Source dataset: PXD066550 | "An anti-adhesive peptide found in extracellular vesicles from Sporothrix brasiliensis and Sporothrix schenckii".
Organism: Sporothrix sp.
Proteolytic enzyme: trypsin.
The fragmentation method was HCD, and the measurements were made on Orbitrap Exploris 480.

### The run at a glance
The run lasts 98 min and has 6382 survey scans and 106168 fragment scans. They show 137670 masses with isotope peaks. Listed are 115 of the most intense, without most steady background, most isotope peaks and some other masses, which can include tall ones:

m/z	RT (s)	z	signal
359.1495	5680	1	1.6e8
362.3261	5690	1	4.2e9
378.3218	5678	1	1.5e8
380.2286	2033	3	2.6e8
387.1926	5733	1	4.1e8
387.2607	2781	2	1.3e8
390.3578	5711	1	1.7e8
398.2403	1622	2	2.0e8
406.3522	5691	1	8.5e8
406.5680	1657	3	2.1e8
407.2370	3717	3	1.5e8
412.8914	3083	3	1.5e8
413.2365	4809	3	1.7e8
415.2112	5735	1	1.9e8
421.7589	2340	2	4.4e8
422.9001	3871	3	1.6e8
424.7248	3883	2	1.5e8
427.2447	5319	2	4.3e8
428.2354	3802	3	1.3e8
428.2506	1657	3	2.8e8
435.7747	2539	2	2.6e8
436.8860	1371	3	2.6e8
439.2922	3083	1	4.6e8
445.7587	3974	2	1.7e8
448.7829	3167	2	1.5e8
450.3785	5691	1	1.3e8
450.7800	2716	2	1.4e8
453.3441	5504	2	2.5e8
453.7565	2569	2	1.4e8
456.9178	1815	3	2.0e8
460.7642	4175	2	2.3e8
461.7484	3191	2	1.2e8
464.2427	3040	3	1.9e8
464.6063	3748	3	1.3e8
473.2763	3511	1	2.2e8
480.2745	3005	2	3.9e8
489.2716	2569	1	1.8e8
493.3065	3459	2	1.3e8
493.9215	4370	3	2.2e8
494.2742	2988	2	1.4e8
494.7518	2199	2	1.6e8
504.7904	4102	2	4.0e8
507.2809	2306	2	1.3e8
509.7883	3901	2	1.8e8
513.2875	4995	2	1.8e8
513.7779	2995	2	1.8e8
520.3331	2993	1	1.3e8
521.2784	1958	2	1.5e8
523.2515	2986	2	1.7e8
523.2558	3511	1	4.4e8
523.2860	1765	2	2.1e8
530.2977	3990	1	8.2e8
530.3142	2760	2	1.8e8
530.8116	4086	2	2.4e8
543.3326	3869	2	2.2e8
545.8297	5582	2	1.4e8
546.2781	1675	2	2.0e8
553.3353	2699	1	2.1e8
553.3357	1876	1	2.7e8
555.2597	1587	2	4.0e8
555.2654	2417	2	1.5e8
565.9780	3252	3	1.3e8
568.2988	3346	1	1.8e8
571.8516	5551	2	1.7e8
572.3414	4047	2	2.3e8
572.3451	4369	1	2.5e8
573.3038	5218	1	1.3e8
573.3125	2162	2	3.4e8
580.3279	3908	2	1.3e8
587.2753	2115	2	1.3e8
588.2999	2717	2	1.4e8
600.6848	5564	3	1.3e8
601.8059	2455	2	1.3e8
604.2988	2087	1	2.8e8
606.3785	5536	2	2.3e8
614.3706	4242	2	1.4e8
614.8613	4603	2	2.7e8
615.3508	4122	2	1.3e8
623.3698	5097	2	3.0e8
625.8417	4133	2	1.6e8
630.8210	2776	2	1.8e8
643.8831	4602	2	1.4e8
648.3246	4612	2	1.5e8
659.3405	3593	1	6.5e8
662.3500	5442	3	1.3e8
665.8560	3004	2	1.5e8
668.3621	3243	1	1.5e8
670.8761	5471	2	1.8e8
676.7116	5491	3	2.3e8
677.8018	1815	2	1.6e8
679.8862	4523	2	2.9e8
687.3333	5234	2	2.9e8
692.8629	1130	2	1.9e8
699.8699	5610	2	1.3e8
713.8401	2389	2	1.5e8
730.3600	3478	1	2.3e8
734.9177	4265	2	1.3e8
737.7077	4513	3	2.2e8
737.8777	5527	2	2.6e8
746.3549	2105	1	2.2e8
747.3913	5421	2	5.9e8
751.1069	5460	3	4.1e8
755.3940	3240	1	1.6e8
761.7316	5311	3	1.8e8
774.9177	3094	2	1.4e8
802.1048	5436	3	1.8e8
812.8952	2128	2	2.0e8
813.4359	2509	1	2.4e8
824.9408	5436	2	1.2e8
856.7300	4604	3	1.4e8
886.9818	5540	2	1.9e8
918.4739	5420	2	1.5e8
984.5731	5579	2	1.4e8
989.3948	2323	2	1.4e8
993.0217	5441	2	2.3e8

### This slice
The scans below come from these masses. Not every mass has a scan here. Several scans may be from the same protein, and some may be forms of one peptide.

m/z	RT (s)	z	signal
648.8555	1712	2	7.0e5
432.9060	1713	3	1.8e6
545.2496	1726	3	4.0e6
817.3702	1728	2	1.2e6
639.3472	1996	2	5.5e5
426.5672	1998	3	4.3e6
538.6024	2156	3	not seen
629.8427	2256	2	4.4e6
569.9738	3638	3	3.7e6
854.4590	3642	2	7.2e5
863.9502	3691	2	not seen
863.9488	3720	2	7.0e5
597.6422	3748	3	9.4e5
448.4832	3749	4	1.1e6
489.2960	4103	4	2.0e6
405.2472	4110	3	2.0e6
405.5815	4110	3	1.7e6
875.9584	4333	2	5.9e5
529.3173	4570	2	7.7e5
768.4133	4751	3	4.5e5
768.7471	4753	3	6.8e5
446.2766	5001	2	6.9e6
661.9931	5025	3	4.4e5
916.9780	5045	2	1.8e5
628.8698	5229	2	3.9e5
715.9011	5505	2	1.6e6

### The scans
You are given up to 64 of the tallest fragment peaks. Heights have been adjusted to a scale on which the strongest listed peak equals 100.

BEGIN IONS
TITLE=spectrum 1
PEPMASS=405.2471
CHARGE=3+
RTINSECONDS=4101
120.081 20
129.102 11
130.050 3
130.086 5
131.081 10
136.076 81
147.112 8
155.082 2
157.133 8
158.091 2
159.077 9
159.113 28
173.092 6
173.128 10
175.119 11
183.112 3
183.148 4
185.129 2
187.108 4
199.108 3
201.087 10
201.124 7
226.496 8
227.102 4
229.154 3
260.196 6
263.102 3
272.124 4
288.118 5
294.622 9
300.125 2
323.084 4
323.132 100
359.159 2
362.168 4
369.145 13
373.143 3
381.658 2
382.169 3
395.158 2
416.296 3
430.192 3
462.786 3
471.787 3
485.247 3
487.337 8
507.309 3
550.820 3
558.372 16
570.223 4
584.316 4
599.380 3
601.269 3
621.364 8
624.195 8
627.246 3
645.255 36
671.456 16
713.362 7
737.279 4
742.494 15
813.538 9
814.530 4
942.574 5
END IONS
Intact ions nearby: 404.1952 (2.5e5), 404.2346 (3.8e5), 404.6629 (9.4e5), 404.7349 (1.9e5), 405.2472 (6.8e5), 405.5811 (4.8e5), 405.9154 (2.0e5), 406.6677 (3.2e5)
Peptide: ISAEAALAALKR - 0.99
From: Glycylpeptide N-tetradecanoyltransferase (NMT1, A0ABP0CF28, Sporothrix eucalyptigena)
Peak identities: [(158.091, "y1-NH3"), (173.128, "a2"), (175.119, "y1"), (183.112, "b2-H2O"), (201.124, "b2"), (416.296, "y3"), (462.786, "y9-H2O++"), (471.787, "y9++"), (487.337, "y4"), (507.309, "y10++"), (550.820, "y11++"), (558.372, "y5"), (671.456, "y6"), (742.494, "y7"), (813.538, "y8"), (942.574, "y9")]

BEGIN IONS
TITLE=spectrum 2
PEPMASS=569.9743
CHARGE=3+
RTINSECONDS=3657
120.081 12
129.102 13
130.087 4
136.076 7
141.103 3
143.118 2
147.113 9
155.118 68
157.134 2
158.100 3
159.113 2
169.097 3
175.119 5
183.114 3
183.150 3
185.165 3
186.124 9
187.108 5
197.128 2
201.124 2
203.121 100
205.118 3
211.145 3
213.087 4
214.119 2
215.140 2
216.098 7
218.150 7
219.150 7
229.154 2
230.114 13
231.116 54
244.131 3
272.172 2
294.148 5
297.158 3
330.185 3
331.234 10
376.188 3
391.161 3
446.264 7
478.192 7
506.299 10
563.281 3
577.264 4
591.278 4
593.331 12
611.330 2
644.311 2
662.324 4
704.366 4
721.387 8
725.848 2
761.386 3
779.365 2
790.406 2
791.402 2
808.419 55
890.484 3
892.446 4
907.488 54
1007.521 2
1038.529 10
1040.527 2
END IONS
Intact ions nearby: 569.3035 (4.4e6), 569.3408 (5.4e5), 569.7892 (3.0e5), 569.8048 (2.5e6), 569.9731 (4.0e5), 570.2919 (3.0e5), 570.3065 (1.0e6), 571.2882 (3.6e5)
Peptide: NVSSVTLEDHQILPR - 0.90
From: a variant or close relative of K Homology domain-containing protein (SEPCBS119000_001540, A0ABP0DBA4, Sporothrix epigloea)
Peak identities: [(175.119, "y1"), (186.124, "a2"), (214.119, "b2"), (272.172, "y2"), (611.330, "y10++"), (662.324, "b12++"), (1007.521, "y8")]

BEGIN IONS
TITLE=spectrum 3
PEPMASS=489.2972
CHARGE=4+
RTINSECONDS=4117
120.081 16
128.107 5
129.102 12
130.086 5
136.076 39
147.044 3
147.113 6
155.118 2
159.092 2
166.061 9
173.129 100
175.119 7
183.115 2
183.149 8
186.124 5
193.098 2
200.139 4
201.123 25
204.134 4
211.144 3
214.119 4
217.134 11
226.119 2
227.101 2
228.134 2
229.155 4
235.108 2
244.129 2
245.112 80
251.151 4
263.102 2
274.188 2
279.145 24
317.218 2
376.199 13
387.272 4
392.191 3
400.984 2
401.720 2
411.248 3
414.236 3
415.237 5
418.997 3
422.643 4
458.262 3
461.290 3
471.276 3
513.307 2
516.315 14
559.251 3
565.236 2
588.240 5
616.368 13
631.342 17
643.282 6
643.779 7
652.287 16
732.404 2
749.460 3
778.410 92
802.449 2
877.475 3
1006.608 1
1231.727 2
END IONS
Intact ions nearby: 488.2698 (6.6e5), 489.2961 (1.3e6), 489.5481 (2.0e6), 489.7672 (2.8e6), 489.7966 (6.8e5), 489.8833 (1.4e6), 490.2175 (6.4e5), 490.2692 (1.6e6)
Peptide: VTVNVPIPQSVRPHIIGK - 0.90
From: K Homology domain-containing protein (SEPCBS119000_001540, A0ABP0DBA4, Sporothrix epigloea)
Peak identities: [(129.102, "y1-H2O"), (130.086, "y1-NH3"), (147.113, "y1"), (173.129, "a2"), (183.115, "b2-H2O"), (186.124, "y2-H2O"), (201.123, "b2"), (204.134, "y2"), (317.218, "y3"), (411.248, "y11+++"), (414.236, "b4"), (461.290, "internal PHII"), (513.307, "b5"), (616.368, "y11++"), (1006.608, "y9"), (1231.727, "y11")]

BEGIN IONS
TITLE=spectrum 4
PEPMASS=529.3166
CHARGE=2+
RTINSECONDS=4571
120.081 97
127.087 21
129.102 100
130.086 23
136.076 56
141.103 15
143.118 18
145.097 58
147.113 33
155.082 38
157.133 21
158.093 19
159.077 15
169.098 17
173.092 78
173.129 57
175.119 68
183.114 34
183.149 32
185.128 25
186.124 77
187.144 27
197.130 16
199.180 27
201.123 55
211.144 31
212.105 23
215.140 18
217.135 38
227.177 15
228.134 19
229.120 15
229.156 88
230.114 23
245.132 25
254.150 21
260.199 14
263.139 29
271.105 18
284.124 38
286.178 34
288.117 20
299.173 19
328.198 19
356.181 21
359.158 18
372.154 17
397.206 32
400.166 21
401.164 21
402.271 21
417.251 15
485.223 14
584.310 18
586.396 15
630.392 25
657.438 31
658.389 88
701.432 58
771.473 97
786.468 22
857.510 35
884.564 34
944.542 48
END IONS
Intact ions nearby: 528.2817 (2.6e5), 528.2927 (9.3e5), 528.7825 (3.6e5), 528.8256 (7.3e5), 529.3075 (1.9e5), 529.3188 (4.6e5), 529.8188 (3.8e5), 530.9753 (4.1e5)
Relative to scan 1, this peptide measures about 156.10 Da lighter. Shared peaks include scan 1's b2. Moved by the same mass: that scan's y3 to 260.199 (y2 here), y5 to 402.271 (y4 here), y7 to 586.396 (y6 here), y8 to 657.438 (y7 here), y9 to 786.468 (y8 here).
Peptide: ISAEAALAALK - 0.99
From: Glycylpeptide N-tetradecanoyltransferase (NMT1, A0ABP0CF28, Sporothrix eucalyptigena)
Peak identities: [(129.102, "y1-H2O"), (130.086, "y1-NH3"), (147.113, "y1"), (173.129, "a2"), (183.114, "b2-H2O"), (201.123, "b2"), (254.150, "b3-H2O"), (260.199, "y2"), (402.271, "y4"), (586.396, "y6"), (657.438, "y7"), (786.468, "y8"), (857.510, "y9"), (944.542, "y10")]

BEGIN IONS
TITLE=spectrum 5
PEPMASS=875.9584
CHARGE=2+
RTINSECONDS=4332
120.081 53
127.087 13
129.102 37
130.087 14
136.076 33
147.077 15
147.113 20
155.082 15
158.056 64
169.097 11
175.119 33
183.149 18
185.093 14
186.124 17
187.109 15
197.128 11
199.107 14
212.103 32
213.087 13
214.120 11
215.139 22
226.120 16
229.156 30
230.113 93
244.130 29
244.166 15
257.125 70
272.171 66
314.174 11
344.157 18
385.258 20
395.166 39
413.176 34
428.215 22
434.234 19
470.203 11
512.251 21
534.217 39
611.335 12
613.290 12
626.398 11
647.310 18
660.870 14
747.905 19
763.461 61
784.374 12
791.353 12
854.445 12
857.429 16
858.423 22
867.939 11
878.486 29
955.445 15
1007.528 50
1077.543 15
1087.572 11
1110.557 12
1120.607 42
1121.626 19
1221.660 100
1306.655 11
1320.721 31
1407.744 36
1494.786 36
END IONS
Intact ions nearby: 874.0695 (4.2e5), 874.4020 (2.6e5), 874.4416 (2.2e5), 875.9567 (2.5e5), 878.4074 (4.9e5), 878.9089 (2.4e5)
Against scan 2, this peptide measures about 43.00 Da heavier. The peaks in common include scan 2's y1, y2, y8 and y10++. Shifted by that mass: scan 2's b2 to 257.125.
Peptide: [+43.0058]-NVSSVTLEDHQILPR - 0.85; else another sequence or form - 0.15
From: a variant or close relative of K Homology domain-containing protein (SEPCBS119000_001540, A0ABP0DBA4, Sporothrix epigloea)
Peak identities: [(158.056, "b1"), (169.097, "internal VS-H2O"), (175.119, "y1"), (187.109, "internal VS"), (197.128, "internal TL-H2O"), (215.139, "internal TL"), (257.125, "b2"), (272.171, "y2"), (344.157, "b3"), (385.258, "y3"), (413.176, "b4-H2O"), (512.251, "b5-H2O"), (611.335, "y10++"), (613.290, "b6-H2O"), (626.398, "y5"), (660.870, "y11++"), (747.905, "y13++"), (763.461, "y6"), (878.486, "y7"), (1007.528, "y8"), (1120.607, "y9"), (1221.660, "y10"), (1320.721, "y11"), (1407.744, "y12"), (1494.786, "y13")]

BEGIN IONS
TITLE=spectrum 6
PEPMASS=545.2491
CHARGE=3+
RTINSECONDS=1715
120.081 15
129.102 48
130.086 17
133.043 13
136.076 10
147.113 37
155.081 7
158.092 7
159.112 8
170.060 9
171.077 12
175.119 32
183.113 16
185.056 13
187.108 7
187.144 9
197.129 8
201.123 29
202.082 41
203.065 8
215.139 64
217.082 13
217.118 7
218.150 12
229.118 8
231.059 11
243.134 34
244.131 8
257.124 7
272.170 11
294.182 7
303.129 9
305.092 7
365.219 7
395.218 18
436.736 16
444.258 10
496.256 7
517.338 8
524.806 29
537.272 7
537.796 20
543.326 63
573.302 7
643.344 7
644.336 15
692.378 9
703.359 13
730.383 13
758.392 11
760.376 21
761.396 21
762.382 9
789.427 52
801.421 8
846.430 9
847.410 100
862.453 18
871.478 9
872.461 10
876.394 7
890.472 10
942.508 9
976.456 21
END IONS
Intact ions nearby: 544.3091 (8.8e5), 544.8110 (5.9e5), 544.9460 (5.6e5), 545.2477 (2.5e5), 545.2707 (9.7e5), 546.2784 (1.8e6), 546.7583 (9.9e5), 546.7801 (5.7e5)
Peptide: DDESVTDAASDAGKPR - 0.90
From: K Homology domain-containing protein (SEPCBS119000_001540, A0ABP0DBA4, Sporothrix epigloea)
Peak identities: [(158.092, "y1-NH3"), (175.119, "y1"), (203.065, "a2"), (231.059, "b2"), (272.170, "y2"), (436.736, "y9++"), (643.344, "y6"), (730.383, "y7"), (801.421, "y8"), (872.461, "y9")]

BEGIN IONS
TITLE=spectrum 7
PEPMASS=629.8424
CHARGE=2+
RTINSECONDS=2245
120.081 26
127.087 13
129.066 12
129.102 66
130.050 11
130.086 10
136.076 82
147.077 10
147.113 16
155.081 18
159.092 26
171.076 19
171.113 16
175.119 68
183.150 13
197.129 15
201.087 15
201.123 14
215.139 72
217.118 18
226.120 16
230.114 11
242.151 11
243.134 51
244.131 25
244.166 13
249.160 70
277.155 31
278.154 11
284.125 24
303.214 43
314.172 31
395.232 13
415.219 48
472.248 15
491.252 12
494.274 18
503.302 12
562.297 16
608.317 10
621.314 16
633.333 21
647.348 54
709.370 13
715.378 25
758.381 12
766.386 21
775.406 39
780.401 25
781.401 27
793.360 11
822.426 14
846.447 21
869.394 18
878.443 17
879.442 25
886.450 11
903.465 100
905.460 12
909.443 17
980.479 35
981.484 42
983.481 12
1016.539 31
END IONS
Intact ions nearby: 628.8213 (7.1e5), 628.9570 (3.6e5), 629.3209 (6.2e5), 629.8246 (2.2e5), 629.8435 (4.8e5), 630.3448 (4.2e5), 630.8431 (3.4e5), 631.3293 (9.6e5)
Peptide: ELIGAQGSTINR - 0.99
From: K Homology domain-containing protein (SEPCBS119000_001540, A0ABP0DBA4, Sporothrix epigloea)
Peak identities: [(175.119, "y1"), (215.139, "a2"), (242.151, "internal IGA"), (243.134, "b2"), (395.232, "b4-H2O"), (647.348, "y6"), (758.381, "y7-NH3"), (775.406, "y7"), (846.447, "y8"), (903.465, "y9")]

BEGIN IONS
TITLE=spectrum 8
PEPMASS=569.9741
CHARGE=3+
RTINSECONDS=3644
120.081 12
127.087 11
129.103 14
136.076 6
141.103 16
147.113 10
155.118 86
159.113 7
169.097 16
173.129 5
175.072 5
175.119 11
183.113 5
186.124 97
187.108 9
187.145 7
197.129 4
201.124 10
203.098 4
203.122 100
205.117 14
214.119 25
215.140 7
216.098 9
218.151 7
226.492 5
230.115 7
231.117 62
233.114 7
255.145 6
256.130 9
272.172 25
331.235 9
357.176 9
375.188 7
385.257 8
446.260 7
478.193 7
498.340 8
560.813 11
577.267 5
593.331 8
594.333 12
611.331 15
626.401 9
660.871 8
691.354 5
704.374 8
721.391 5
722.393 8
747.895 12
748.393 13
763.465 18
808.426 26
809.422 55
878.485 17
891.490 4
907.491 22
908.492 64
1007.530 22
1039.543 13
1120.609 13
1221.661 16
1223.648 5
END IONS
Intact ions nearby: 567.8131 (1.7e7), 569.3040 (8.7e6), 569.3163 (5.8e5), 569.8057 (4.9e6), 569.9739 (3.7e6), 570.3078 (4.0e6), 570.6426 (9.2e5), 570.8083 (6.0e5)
Same precursor as scan 2 and at about the same time. Shared peaks include that scan's b2, y1, y2, y8 and y10++.
Peptide: NVSSVTLEDHQILPR - 0.99
From: a variant or close relative of K Homology domain-containing protein (SEPCBS119000_001540, A0ABP0DBA4, Sporothrix epigloea)
Peak identities: [(175.119, "y1"), (186.124, "a2"), (214.119, "b2"), (255.145, "y2-NH3"), (272.172, "y2"), (375.188, "internal SSVT"), (385.257, "y3"), (498.340, "y4"), (560.813, "y9++"), (611.331, "y10++"), (626.401, "y5"), (660.871, "y11++"), (704.374, "y12++"), (747.895, "y13++"), (748.393, "y13++ isotope"), (763.465, "y6"), (878.485, "y7"), (1007.530, "y8"), (1120.609, "y9"), (1221.661, "y10")]

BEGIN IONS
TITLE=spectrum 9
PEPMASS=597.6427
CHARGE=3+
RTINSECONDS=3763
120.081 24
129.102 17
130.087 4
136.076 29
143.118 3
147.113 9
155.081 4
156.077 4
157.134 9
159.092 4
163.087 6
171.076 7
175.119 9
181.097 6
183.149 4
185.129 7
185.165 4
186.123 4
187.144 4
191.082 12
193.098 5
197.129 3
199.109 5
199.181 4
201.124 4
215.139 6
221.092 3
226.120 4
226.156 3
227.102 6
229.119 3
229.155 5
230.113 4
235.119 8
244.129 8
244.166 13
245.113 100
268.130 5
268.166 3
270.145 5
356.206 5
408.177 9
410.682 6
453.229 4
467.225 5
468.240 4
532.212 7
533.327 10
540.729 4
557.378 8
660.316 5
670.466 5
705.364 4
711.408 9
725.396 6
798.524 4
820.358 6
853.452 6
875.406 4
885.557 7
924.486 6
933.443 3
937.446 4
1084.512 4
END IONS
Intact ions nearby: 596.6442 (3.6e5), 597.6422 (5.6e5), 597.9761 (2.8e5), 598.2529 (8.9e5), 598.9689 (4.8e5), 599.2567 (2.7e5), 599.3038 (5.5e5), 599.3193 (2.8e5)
Peptide: IDTHSHELFPELGAPK - 0.90
From: a variant or close relative of K Homology domain-containing protein (SEPCBS119000_001540, A0ABP0DBA4, Sporothrix epigloea)
Peak identities: [(120.081, "imm(F)"), (129.102, "y1-H2O"), (130.087, "y1-NH3"), (147.113, "y1"), (201.124, "a2"), (226.156, "y2-H2O"), (229.119, "b2"), (244.166, "y2"), (356.206, "y7++"), (410.682, "b7++"), (467.225, "b4"), (711.408, "y7"), (820.358, "b7"), (933.443, "b8")]

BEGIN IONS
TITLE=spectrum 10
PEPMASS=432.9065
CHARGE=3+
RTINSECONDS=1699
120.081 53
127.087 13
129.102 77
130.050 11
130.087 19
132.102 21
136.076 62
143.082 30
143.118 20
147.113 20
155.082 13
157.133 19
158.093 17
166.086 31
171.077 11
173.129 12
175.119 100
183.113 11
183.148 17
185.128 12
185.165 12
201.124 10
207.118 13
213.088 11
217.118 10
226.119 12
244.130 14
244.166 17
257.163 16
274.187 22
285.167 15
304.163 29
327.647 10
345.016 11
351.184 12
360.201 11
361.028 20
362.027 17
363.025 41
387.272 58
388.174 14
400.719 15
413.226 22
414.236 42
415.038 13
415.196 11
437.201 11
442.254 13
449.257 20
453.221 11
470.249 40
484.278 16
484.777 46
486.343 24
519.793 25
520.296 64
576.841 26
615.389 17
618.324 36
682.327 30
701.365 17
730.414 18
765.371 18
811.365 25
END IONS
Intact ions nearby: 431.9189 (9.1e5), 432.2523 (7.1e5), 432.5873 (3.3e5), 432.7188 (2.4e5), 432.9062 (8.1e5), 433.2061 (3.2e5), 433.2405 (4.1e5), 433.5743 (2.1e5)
Peptide: RQQGPDEVIVR - 0.99
From: K Homology domain-containing protein (SEPCBS119000_001540, A0ABP0DBA4, Sporothrix epigloea)
Peak identities: [(158.093, "y1-NH3"), (175.119, "y1"), (207.118, "b3++"), (257.163, "y2-NH3"), (274.187, "y2"), (285.167, "b2"), (387.272, "y3"), (413.226, "b3"), (414.236, "y7++"), (442.254, "a4"), (453.221, "b4-NH3"), (470.249, "b4"), (486.343, "y4"), (615.389, "y5"), (682.327, "b6"), (730.414, "y6"), (811.365, "b7")]

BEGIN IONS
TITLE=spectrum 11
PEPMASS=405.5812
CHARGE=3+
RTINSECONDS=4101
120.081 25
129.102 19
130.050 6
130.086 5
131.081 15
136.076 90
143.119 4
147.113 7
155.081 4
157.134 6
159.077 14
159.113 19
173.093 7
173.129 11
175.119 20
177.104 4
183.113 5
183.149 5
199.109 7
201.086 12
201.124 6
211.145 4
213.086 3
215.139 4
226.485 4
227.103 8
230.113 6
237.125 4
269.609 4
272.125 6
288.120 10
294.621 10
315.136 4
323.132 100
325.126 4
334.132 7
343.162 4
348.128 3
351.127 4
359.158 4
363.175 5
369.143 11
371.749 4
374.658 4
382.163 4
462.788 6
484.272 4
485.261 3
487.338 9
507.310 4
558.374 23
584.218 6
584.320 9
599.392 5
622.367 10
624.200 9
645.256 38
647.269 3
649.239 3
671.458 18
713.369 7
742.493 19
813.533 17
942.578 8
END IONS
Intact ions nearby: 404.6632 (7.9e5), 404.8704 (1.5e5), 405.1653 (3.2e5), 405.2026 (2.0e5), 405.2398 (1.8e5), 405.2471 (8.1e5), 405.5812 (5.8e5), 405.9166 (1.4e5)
Peptide: ISAEAALAALKR with an M+1 precursor - 0.99
From: Glycylpeptide N-tetradecanoyltransferase (NMT1, A0ABP0CF28, Sporothrix eucalyptigena)
Peak identities: [(173.129, "a2"), (175.119, "y1"), (183.113, "b2-H2O"), (201.124, "b2"), (272.125, "internal AEA"), (288.120, "internal SAE"), (343.162, "internal AEAA"), (359.158, "internal SAEA"), (371.749, "y7++"), (462.788, "y9-H2O++"), (487.338, "y4"), (507.310, "y10++"), (558.374, "y5"), (671.458, "y6"), (742.493, "y7"), (813.533, "y8"), (942.578, "y9")]

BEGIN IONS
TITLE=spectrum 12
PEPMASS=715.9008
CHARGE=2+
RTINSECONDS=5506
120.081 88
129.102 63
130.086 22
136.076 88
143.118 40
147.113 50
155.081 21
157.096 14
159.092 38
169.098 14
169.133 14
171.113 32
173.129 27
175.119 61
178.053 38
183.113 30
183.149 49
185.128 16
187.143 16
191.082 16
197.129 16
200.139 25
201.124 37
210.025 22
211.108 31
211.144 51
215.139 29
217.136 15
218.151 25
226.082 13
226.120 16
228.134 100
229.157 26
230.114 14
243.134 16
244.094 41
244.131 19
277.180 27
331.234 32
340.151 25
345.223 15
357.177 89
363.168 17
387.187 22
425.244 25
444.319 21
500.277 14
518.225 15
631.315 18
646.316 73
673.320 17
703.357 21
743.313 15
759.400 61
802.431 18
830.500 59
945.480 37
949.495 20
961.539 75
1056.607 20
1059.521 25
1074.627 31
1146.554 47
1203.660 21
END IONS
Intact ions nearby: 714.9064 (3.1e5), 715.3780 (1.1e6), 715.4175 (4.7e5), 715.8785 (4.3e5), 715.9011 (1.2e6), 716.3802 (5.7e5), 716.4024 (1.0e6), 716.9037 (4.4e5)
Peptide: LNELMSDALILAK - 0.99
From: Glycylpeptide N-tetradecanoyltransferase (NMT1, A0ABP0CF28, Sporothrix eucalyptigena)
Peak identities: [(129.102, "y1-H2O"), (130.086, "y1-NH3"), (147.113, "y1"), (200.139, "a2"), (201.124, "y2-NH3"), (211.108, "b2-NH3"), (218.151, "y2"), (228.134, "b2"), (331.234, "y3"), (340.151, "b3-NH3"), (357.177, "b3"), (387.187, "internal SDAL"), (444.319, "y4"), (830.500, "y8"), (961.539, "y9"), (1056.607, "y10-H2O"), (1074.627, "y10"), (1203.660, "y11")]

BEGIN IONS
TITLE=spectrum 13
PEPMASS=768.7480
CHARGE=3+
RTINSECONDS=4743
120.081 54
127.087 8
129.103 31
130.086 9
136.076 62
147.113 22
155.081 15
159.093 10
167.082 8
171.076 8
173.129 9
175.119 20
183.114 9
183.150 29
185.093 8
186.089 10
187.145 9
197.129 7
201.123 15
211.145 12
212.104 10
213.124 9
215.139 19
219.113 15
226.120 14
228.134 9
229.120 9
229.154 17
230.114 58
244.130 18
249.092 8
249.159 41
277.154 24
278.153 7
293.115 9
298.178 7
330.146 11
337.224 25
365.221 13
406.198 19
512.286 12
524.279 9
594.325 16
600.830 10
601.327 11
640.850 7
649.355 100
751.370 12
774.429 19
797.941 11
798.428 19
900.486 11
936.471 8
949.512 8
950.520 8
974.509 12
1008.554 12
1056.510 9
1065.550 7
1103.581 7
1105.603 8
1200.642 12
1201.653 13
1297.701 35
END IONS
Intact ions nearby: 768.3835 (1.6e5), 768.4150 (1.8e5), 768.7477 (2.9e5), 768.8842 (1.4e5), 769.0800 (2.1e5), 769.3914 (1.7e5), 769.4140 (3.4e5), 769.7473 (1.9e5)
Peptide: LYEVGFSPLPPNSKPQFQVR with an M+1 precursor - 0.90
From: Glycylpeptide N-tetradecanoyltransferase (NMT1, A0ABP0CF28, Sporothrix eucalyptigena)
Peak identities: [(120.081, "imm(F)"), (136.076, "imm(Y)"), (167.082, "internal SP-H2O"), (175.119, "y1"), (183.150, "internal PL-CO"), (185.093, "internal SP"), (201.123, "internal EV-CO"), (211.145, "internal PL"), (212.104, "internal PN"), (226.120, "internal PQ"), (228.134, "internal QV"), (229.120, "internal EV"), (249.159, "a2"), (277.154, "b2"), (293.115, "internal YE"), (298.178, "internal SPL"), (406.198, "b3"), (600.830, "y10++"), (601.327, "y10++ isotope"), (640.850, "y11-NH3++"), (649.355, "y11++"), (774.429, "y6"), (797.941, "y14++"), (949.512, "y17++"), (1103.581, "b10"), (1200.642, "b11"), (1201.653, "b11 isotope"), (1297.701, "y11")]

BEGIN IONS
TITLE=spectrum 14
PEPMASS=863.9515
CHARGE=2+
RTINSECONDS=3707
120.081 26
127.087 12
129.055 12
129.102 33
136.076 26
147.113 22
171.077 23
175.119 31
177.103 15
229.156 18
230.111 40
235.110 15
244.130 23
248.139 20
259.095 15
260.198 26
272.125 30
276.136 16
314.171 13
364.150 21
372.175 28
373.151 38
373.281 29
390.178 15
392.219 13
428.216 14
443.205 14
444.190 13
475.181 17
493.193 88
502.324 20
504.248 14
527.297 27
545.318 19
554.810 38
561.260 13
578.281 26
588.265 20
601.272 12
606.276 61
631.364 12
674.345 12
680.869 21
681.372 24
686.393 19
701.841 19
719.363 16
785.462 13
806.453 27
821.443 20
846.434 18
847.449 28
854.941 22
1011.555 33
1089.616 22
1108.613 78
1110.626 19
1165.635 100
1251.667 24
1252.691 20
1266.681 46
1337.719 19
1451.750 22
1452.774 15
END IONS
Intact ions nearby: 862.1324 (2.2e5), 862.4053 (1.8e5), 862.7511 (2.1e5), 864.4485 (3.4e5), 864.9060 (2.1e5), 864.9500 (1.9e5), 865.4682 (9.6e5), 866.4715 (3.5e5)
Peptide: QFNATGPPEVAQQALR - 0.99
From: K Homology domain-containing protein (SEPCBS119000_001540, A0ABP0DBA4, Sporothrix epigloea)
Peak identities: [(120.081, "imm(F)"), (175.119, "y1"), (230.111, "internal ATG"), (248.139, "a2"), (276.136, "b2"), (373.151, "b3-NH3"), (390.178, "b3"), (428.216, "internal EVAQ"), (443.205, "b4-H2O"), (444.190, "b4-NH3"), (554.810, "y10++"), (601.272, "b6-H2O"), (686.393, "y6"), (785.462, "y7"), (854.941, "precursor-H2O++"), (1011.555, "y9"), (1108.613, "y10"), (1165.635, "y11"), (1266.681, "y12"), (1337.719, "y13"), (1451.750, "y14")]

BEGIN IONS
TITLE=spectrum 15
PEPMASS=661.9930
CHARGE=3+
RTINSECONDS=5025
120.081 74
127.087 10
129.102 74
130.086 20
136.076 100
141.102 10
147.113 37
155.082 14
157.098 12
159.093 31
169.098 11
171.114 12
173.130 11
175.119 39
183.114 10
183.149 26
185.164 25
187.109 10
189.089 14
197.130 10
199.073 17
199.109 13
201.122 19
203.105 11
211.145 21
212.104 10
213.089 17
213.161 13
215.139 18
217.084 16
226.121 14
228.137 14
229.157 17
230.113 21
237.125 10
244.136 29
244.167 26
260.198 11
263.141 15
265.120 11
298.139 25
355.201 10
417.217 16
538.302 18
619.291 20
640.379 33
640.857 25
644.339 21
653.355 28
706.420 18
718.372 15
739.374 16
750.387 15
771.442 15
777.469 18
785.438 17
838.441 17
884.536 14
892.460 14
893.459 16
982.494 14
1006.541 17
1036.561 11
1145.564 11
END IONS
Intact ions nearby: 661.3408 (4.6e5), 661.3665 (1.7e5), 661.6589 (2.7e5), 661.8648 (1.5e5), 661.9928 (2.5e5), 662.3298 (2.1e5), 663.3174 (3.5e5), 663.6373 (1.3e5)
Peptide: LPGDEQVVYTYVVEDEK with an M+1 precursor - 0.85; else another sequence or form - 0.15
From: Glycylpeptide N-tetradecanoyltransferase (NMT1, A0ABP0CF28, Sporothrix eucalyptigena)
Peak identities: [(129.102, "y1-H2O"), (130.086, "y1-NH3"), (136.076, "imm(Y)"), (147.113, "y1"), (183.149, "a2"), (211.145, "b2"), (619.291, "y5"), (718.372, "y6"), (739.374, "b7"), (838.441, "b8"), (982.494, "y8"), (1145.564, "y9")]

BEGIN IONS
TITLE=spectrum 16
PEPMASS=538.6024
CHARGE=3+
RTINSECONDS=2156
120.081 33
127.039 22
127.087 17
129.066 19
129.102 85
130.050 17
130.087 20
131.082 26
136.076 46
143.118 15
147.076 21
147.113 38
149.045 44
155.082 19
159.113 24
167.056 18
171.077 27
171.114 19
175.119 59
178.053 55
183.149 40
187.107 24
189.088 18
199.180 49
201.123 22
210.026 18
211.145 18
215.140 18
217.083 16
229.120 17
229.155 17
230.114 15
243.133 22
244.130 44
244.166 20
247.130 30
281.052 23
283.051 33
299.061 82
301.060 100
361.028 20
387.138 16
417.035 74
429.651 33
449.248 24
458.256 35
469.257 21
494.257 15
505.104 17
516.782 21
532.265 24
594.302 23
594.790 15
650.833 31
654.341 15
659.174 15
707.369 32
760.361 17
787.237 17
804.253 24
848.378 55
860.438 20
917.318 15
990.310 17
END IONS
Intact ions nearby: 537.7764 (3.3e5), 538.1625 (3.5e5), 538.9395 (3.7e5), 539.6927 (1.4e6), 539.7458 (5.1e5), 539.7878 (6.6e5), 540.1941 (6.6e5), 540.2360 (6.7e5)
Peptide: none found

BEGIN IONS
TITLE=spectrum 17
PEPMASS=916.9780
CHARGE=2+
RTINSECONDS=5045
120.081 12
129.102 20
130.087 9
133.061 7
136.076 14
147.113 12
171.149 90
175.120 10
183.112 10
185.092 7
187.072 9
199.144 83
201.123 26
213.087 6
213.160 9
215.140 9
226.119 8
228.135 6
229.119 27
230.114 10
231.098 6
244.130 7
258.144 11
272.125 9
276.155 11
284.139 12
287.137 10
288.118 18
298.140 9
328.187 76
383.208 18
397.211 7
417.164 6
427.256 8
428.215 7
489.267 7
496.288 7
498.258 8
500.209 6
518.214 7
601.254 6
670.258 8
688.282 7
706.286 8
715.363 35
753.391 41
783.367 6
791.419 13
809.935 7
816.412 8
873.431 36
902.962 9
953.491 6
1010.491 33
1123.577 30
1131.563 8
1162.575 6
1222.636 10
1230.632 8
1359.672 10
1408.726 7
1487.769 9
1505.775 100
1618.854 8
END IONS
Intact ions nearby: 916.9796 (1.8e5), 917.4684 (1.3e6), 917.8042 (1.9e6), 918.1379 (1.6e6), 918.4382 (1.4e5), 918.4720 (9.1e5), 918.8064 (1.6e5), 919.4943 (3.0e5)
Peptide: PWVLHGTPENVEKAQK - 0.80; else another sequence or form - 0.20
From: a variant or close relative of K Homology domain-containing protein (SEPCBS119000_001540, A0ABP0DBA4, Sporothrix epigloea), if the peptide is right
Peak identities: [(129.102, "y1-H2O"), (130.087, "y1-NH3"), (147.113, "y1"), (258.144, "y2-NH3"), (284.139, "b2"), (383.208, "b3"), (496.288, "b4"), (791.419, "b7"), (1131.563, "b10"), (1230.632, "b11"), (1359.672, "b12"), (1487.769, "b13")]

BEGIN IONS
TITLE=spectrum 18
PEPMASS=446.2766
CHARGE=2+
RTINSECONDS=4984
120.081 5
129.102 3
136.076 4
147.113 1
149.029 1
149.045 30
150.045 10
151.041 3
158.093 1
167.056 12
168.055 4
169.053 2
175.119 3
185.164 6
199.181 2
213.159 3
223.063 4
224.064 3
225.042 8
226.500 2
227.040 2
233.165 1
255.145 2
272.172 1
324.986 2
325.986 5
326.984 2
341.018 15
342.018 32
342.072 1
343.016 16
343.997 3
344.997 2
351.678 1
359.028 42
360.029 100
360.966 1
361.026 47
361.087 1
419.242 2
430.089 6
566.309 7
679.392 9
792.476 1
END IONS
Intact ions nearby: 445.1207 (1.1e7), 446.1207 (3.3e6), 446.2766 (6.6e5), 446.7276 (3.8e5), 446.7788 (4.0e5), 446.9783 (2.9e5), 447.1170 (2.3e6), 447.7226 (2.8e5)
Peptide: VLIFFPR - 0.90
From: K Homology domain-containing protein (SEPCBS119000_001540, A0ABP0DBA4, Sporothrix epigloea)
Peak identities: [(120.081, "imm(F)"), (158.093, "y1-NH3"), (175.119, "y1"), (185.164, "a2"), (213.159, "b2"), (255.145, "y2-NH3"), (272.172, "y2"), (419.242, "y3"), (566.309, "y4"), (679.392, "y5"), (792.476, "y6")]

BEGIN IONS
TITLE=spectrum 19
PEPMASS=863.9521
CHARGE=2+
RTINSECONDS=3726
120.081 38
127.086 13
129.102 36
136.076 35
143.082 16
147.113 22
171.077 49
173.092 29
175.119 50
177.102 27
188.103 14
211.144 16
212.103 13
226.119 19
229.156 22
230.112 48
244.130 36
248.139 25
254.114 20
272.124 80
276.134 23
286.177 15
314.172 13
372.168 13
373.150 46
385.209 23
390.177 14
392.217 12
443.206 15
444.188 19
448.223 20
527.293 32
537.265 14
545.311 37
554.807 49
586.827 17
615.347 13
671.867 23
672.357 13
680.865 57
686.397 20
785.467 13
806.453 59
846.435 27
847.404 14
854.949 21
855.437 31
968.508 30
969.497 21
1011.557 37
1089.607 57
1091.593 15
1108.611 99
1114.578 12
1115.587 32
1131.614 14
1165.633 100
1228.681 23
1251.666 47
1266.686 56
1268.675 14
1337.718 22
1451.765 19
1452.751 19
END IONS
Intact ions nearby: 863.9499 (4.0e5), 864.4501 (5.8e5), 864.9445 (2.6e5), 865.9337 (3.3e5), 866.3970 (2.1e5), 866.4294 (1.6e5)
Same precursor as scan 14 and at about the same time. Shared peaks include scan 14's y7, y9, y10, y10++, y11, y12, y13 and y14.
Peptide: QFNATGPPEVAQQALR - 0.99
From: K Homology domain-containing protein (SEPCBS119000_001540, A0ABP0DBA4, Sporothrix epigloea)
Peak identities: [(120.081, "imm(F)"), (175.119, "y1"), (212.103, "internal ATG-H2O"), (230.112, "internal ATG"), (248.139, "a2"), (276.134, "b2"), (372.168, "b3-H2O"), (373.150, "b3-NH3"), (390.177, "b3"), (443.206, "b4-H2O"), (444.188, "b4-NH3"), (554.807, "y10++"), (615.347, "y5"), (686.397, "y6"), (785.467, "y7"), (854.949, "precursor-H2O++"), (855.437, "precursor-NH3++"), (1011.557, "y9"), (1091.593, "y10-NH3"), (1108.611, "y10"), (1165.633, "y11"), (1266.686, "y12"), (1337.718, "y13"), (1451.765, "y14")]

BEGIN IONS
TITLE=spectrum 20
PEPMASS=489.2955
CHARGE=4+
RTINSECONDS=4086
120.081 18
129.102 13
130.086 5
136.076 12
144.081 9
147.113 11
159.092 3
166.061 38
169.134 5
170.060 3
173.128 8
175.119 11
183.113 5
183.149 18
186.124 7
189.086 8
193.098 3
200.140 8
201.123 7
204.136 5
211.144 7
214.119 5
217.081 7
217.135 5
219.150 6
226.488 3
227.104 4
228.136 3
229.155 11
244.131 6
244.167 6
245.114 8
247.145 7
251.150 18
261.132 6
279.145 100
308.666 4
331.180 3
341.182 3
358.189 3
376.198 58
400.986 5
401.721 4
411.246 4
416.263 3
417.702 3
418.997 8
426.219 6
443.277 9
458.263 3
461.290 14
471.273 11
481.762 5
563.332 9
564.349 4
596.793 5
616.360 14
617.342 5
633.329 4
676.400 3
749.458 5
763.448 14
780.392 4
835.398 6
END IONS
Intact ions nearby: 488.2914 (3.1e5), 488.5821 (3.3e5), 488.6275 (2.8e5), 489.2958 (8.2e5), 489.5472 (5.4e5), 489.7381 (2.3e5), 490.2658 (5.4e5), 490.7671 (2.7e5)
Same precursor as scan 3. The peaks in common include scan 3's b2, y1, y2, y11++ and y11+++.
Peptide: VTVNVPIPQSVRPHIIGK - 0.60; else another sequence or form - 0.40
From: K Homology domain-containing protein (SEPCBS119000_001540, A0ABP0DBA4, Sporothrix epigloea), if the peptide is right
Peak identities: [(129.102, "y1-H2O"), (130.086, "y1-NH3"), (147.113, "y1"), (173.128, "a2"), (183.113, "b2-H2O"), (186.124, "y2-H2O"), (201.123, "b2"), (204.136, "y2"), (411.246, "y11+++"), (616.360, "y11++")]

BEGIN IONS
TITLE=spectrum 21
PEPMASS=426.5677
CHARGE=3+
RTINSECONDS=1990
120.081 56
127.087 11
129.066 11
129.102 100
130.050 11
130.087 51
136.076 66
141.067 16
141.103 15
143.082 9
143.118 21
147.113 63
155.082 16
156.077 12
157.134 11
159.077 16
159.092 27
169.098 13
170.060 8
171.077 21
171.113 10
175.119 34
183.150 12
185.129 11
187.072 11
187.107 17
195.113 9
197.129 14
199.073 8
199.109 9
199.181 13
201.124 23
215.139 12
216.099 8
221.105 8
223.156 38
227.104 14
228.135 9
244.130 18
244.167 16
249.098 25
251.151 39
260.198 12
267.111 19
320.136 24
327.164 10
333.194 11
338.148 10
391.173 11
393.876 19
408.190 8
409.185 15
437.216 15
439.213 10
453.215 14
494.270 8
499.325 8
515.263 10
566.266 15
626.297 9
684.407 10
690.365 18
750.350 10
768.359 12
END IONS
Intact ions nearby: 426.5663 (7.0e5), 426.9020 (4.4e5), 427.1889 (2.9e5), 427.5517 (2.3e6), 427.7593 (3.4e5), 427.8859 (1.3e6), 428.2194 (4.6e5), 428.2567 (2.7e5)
Peptide: HLADETTHILK - 0.99
From: K Homology domain-containing protein (SEPCBS119000_001540, A0ABP0DBA4, Sporothrix epigloea)
Peak identities: [(129.102, "y1-H2O"), (130.087, "y1-NH3"), (147.113, "y1"), (223.156, "a2"), (251.151, "b2"), (260.198, "y2"), (437.216, "b4"), (453.215, "b8++"), (566.266, "b5"), (750.350, "b7-H2O"), (768.359, "b7")]

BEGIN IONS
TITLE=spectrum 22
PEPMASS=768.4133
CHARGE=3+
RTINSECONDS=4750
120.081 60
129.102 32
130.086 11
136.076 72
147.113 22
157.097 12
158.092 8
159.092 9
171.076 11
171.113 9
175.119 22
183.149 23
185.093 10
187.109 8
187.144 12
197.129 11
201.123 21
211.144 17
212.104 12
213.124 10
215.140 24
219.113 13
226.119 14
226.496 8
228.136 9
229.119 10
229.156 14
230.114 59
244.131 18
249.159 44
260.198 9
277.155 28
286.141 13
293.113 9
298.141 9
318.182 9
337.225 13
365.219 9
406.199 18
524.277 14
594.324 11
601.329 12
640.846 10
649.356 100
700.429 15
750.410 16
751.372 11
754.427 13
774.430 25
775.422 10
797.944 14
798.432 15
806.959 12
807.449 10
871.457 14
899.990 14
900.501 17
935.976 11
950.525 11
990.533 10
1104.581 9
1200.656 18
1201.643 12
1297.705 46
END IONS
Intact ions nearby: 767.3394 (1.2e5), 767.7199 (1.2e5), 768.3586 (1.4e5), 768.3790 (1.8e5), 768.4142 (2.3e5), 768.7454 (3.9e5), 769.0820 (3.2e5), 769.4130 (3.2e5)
Peptide: LYEVGFSPLPPNSKPQFQVR - 0.99
From: Glycylpeptide N-tetradecanoyltransferase (NMT1, A0ABP0CF28, Sporothrix eucalyptigena)
Peak identities: [(120.081, "imm(F)"), (129.102, "internal VG-CO"), (136.076, "imm(Y)"), (157.097, "internal VG"), (158.092, "y1-NH3"), (175.119, "y1"), (183.149, "internal PL-CO"), (185.093, "internal SP"), (201.123, "internal EV-CO"), (211.144, "internal PL"), (212.104, "internal PN"), (226.119, "internal PQ"), (228.136, "internal QV"), (229.119, "internal EV"), (249.159, "a2"), (277.155, "b2"), (286.141, "internal EVG"), (293.113, "internal YE"), (406.199, "b3"), (640.846, "y11-NH3++"), (649.356, "y11++"), (754.427, "y13++"), (774.430, "y6"), (797.944, "y14++"), (899.990, "y16++"), (1200.656, "y10"), (1297.705, "y11")]

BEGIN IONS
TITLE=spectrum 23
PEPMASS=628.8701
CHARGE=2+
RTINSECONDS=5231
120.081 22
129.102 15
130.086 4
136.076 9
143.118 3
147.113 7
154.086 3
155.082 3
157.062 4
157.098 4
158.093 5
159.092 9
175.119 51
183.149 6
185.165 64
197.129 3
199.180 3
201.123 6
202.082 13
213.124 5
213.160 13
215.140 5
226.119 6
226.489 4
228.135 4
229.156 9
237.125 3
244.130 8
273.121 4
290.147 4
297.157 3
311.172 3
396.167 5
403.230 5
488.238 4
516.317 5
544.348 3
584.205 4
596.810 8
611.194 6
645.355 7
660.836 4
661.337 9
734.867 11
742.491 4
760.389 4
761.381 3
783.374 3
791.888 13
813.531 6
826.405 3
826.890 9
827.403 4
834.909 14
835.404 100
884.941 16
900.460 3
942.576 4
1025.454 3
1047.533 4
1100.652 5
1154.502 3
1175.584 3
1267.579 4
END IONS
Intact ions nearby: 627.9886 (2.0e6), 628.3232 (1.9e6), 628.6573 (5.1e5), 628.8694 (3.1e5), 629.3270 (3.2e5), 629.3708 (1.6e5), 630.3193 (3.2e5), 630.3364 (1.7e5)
Relative to scan 1, the neutral mass is about 43.01 Da heavier. Recurring here: scan 1's y1, y7, y8 and y9. Shifted by that mass: scan 1's b2 to 244.130.
Peptide: [+43.0058]-ISAEAALAALKR - 0.85; else another sequence or form - 0.15
From: Glycylpeptide N-tetradecanoyltransferase (NMT1, A0ABP0CF28, Sporothrix eucalyptigena)
Peak identities: [(129.102, "a1"), (157.098, "b1"), (158.093, "y1-NH3"), (175.119, "y1"), (226.119, "b2-H2O"), (244.130, "b2"), (297.157, "b3-H2O"), (742.491, "y7"), (813.531, "y8"), (942.576, "y9"), (1100.652, "y11")]

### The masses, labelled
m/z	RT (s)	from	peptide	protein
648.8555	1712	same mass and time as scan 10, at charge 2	RQQGPDEVIVR	K Homology domain-containing protein (A0ABP0DBA4)
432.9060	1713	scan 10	RQQGPDEVIVR	K Homology domain-containing protein (A0ABP0DBA4)
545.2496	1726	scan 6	DDESVTDAASDAGKPR	K Homology domain-containing protein (A0ABP0DBA4)
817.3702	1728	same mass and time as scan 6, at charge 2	DDESVTDAASDAGKPR	K Homology domain-containing protein (A0ABP0DBA4)
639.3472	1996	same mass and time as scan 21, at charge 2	HLADETTHILK	K Homology domain-containing protein (A0ABP0DBA4)
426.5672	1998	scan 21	HLADETTHILK	K Homology domain-containing protein (A0ABP0DBA4)
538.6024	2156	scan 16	unknown	-
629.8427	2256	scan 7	ELIGAQGSTINR	K Homology domain-containing protein (A0ABP0DBA4)
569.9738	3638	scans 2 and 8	NVSSVTLEDHQILPR	a variant or close relative of K Homology domain-containing protein (A0ABP0DBA4)
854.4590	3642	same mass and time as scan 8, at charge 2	NVSSVTLEDHQILPR	a variant or close relative of K Homology domain-containing protein (A0ABP0DBA4)
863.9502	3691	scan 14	QFNATGPPEVAQQALR	K Homology domain-containing protein (A0ABP0DBA4)
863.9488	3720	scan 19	QFNATGPPEVAQQALR	K Homology domain-containing protein (A0ABP0DBA4)
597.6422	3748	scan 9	IDTHSHELFPELGAPK	a variant or close relative of K Homology domain-containing protein (A0ABP0DBA4)
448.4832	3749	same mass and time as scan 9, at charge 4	IDTHSHELFPELGAPK	a variant or close relative of K Homology domain-containing protein (A0ABP0DBA4)
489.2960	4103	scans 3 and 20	VTVNVPIPQSVRPHIIGK	K Homology domain-containing protein (A0ABP0DBA4)
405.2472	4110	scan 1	ISAEAALAALKR	NMT1
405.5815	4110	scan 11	ISAEAALAALKR with an M+1 precursor	NMT1
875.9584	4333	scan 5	[+43.0058]-NVSSVTLEDHQILPR	a variant or close relative of K Homology domain-containing protein (A0ABP0DBA4)
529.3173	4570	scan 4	ISAEAALAALK	NMT1
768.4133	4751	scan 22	LYEVGFSPLPPNSKPQFQVR	NMT1
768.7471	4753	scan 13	LYEVGFSPLPPNSKPQFQVR with an M+1 precursor	NMT1
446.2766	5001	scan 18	VLIFFPR	K Homology domain-containing protein (A0ABP0DBA4)
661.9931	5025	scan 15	LPGDEQVVYTYVVEDEK with an M+1 precursor	NMT1
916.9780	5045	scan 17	PWVLHGTPENVEKAQK (uncertain)	a variant or close relative of K Homology domain-containing protein (A0ABP0DBA4), if the peptide is right
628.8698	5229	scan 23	[+43.0058]-ISAEAALAALKR	NMT1
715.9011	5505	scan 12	LNELMSDALILAK	NMT1

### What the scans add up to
- Scans 1, 4, 11, 12, 13, 15, 22 and 23: 5 peptides of Glycylpeptide N-tetradecanoyltransferase (NMT1, A0ABP0CF28, Sporothrix eucalyptigena). These scans cover residues 130-141, 364-383, 438-454 and 507-519 of its 585 residues.
- Scans 2, 3, 5, 6, 7, 8, 9, 10, 14, 18, 19 and 21: 9 peptides of K Homology domain-containing protein (SEPCBS119000_001540, A0ABP0DBA4, Sporothrix epigloea) or of its close relatives. Scans 17 and 20 may belong here too.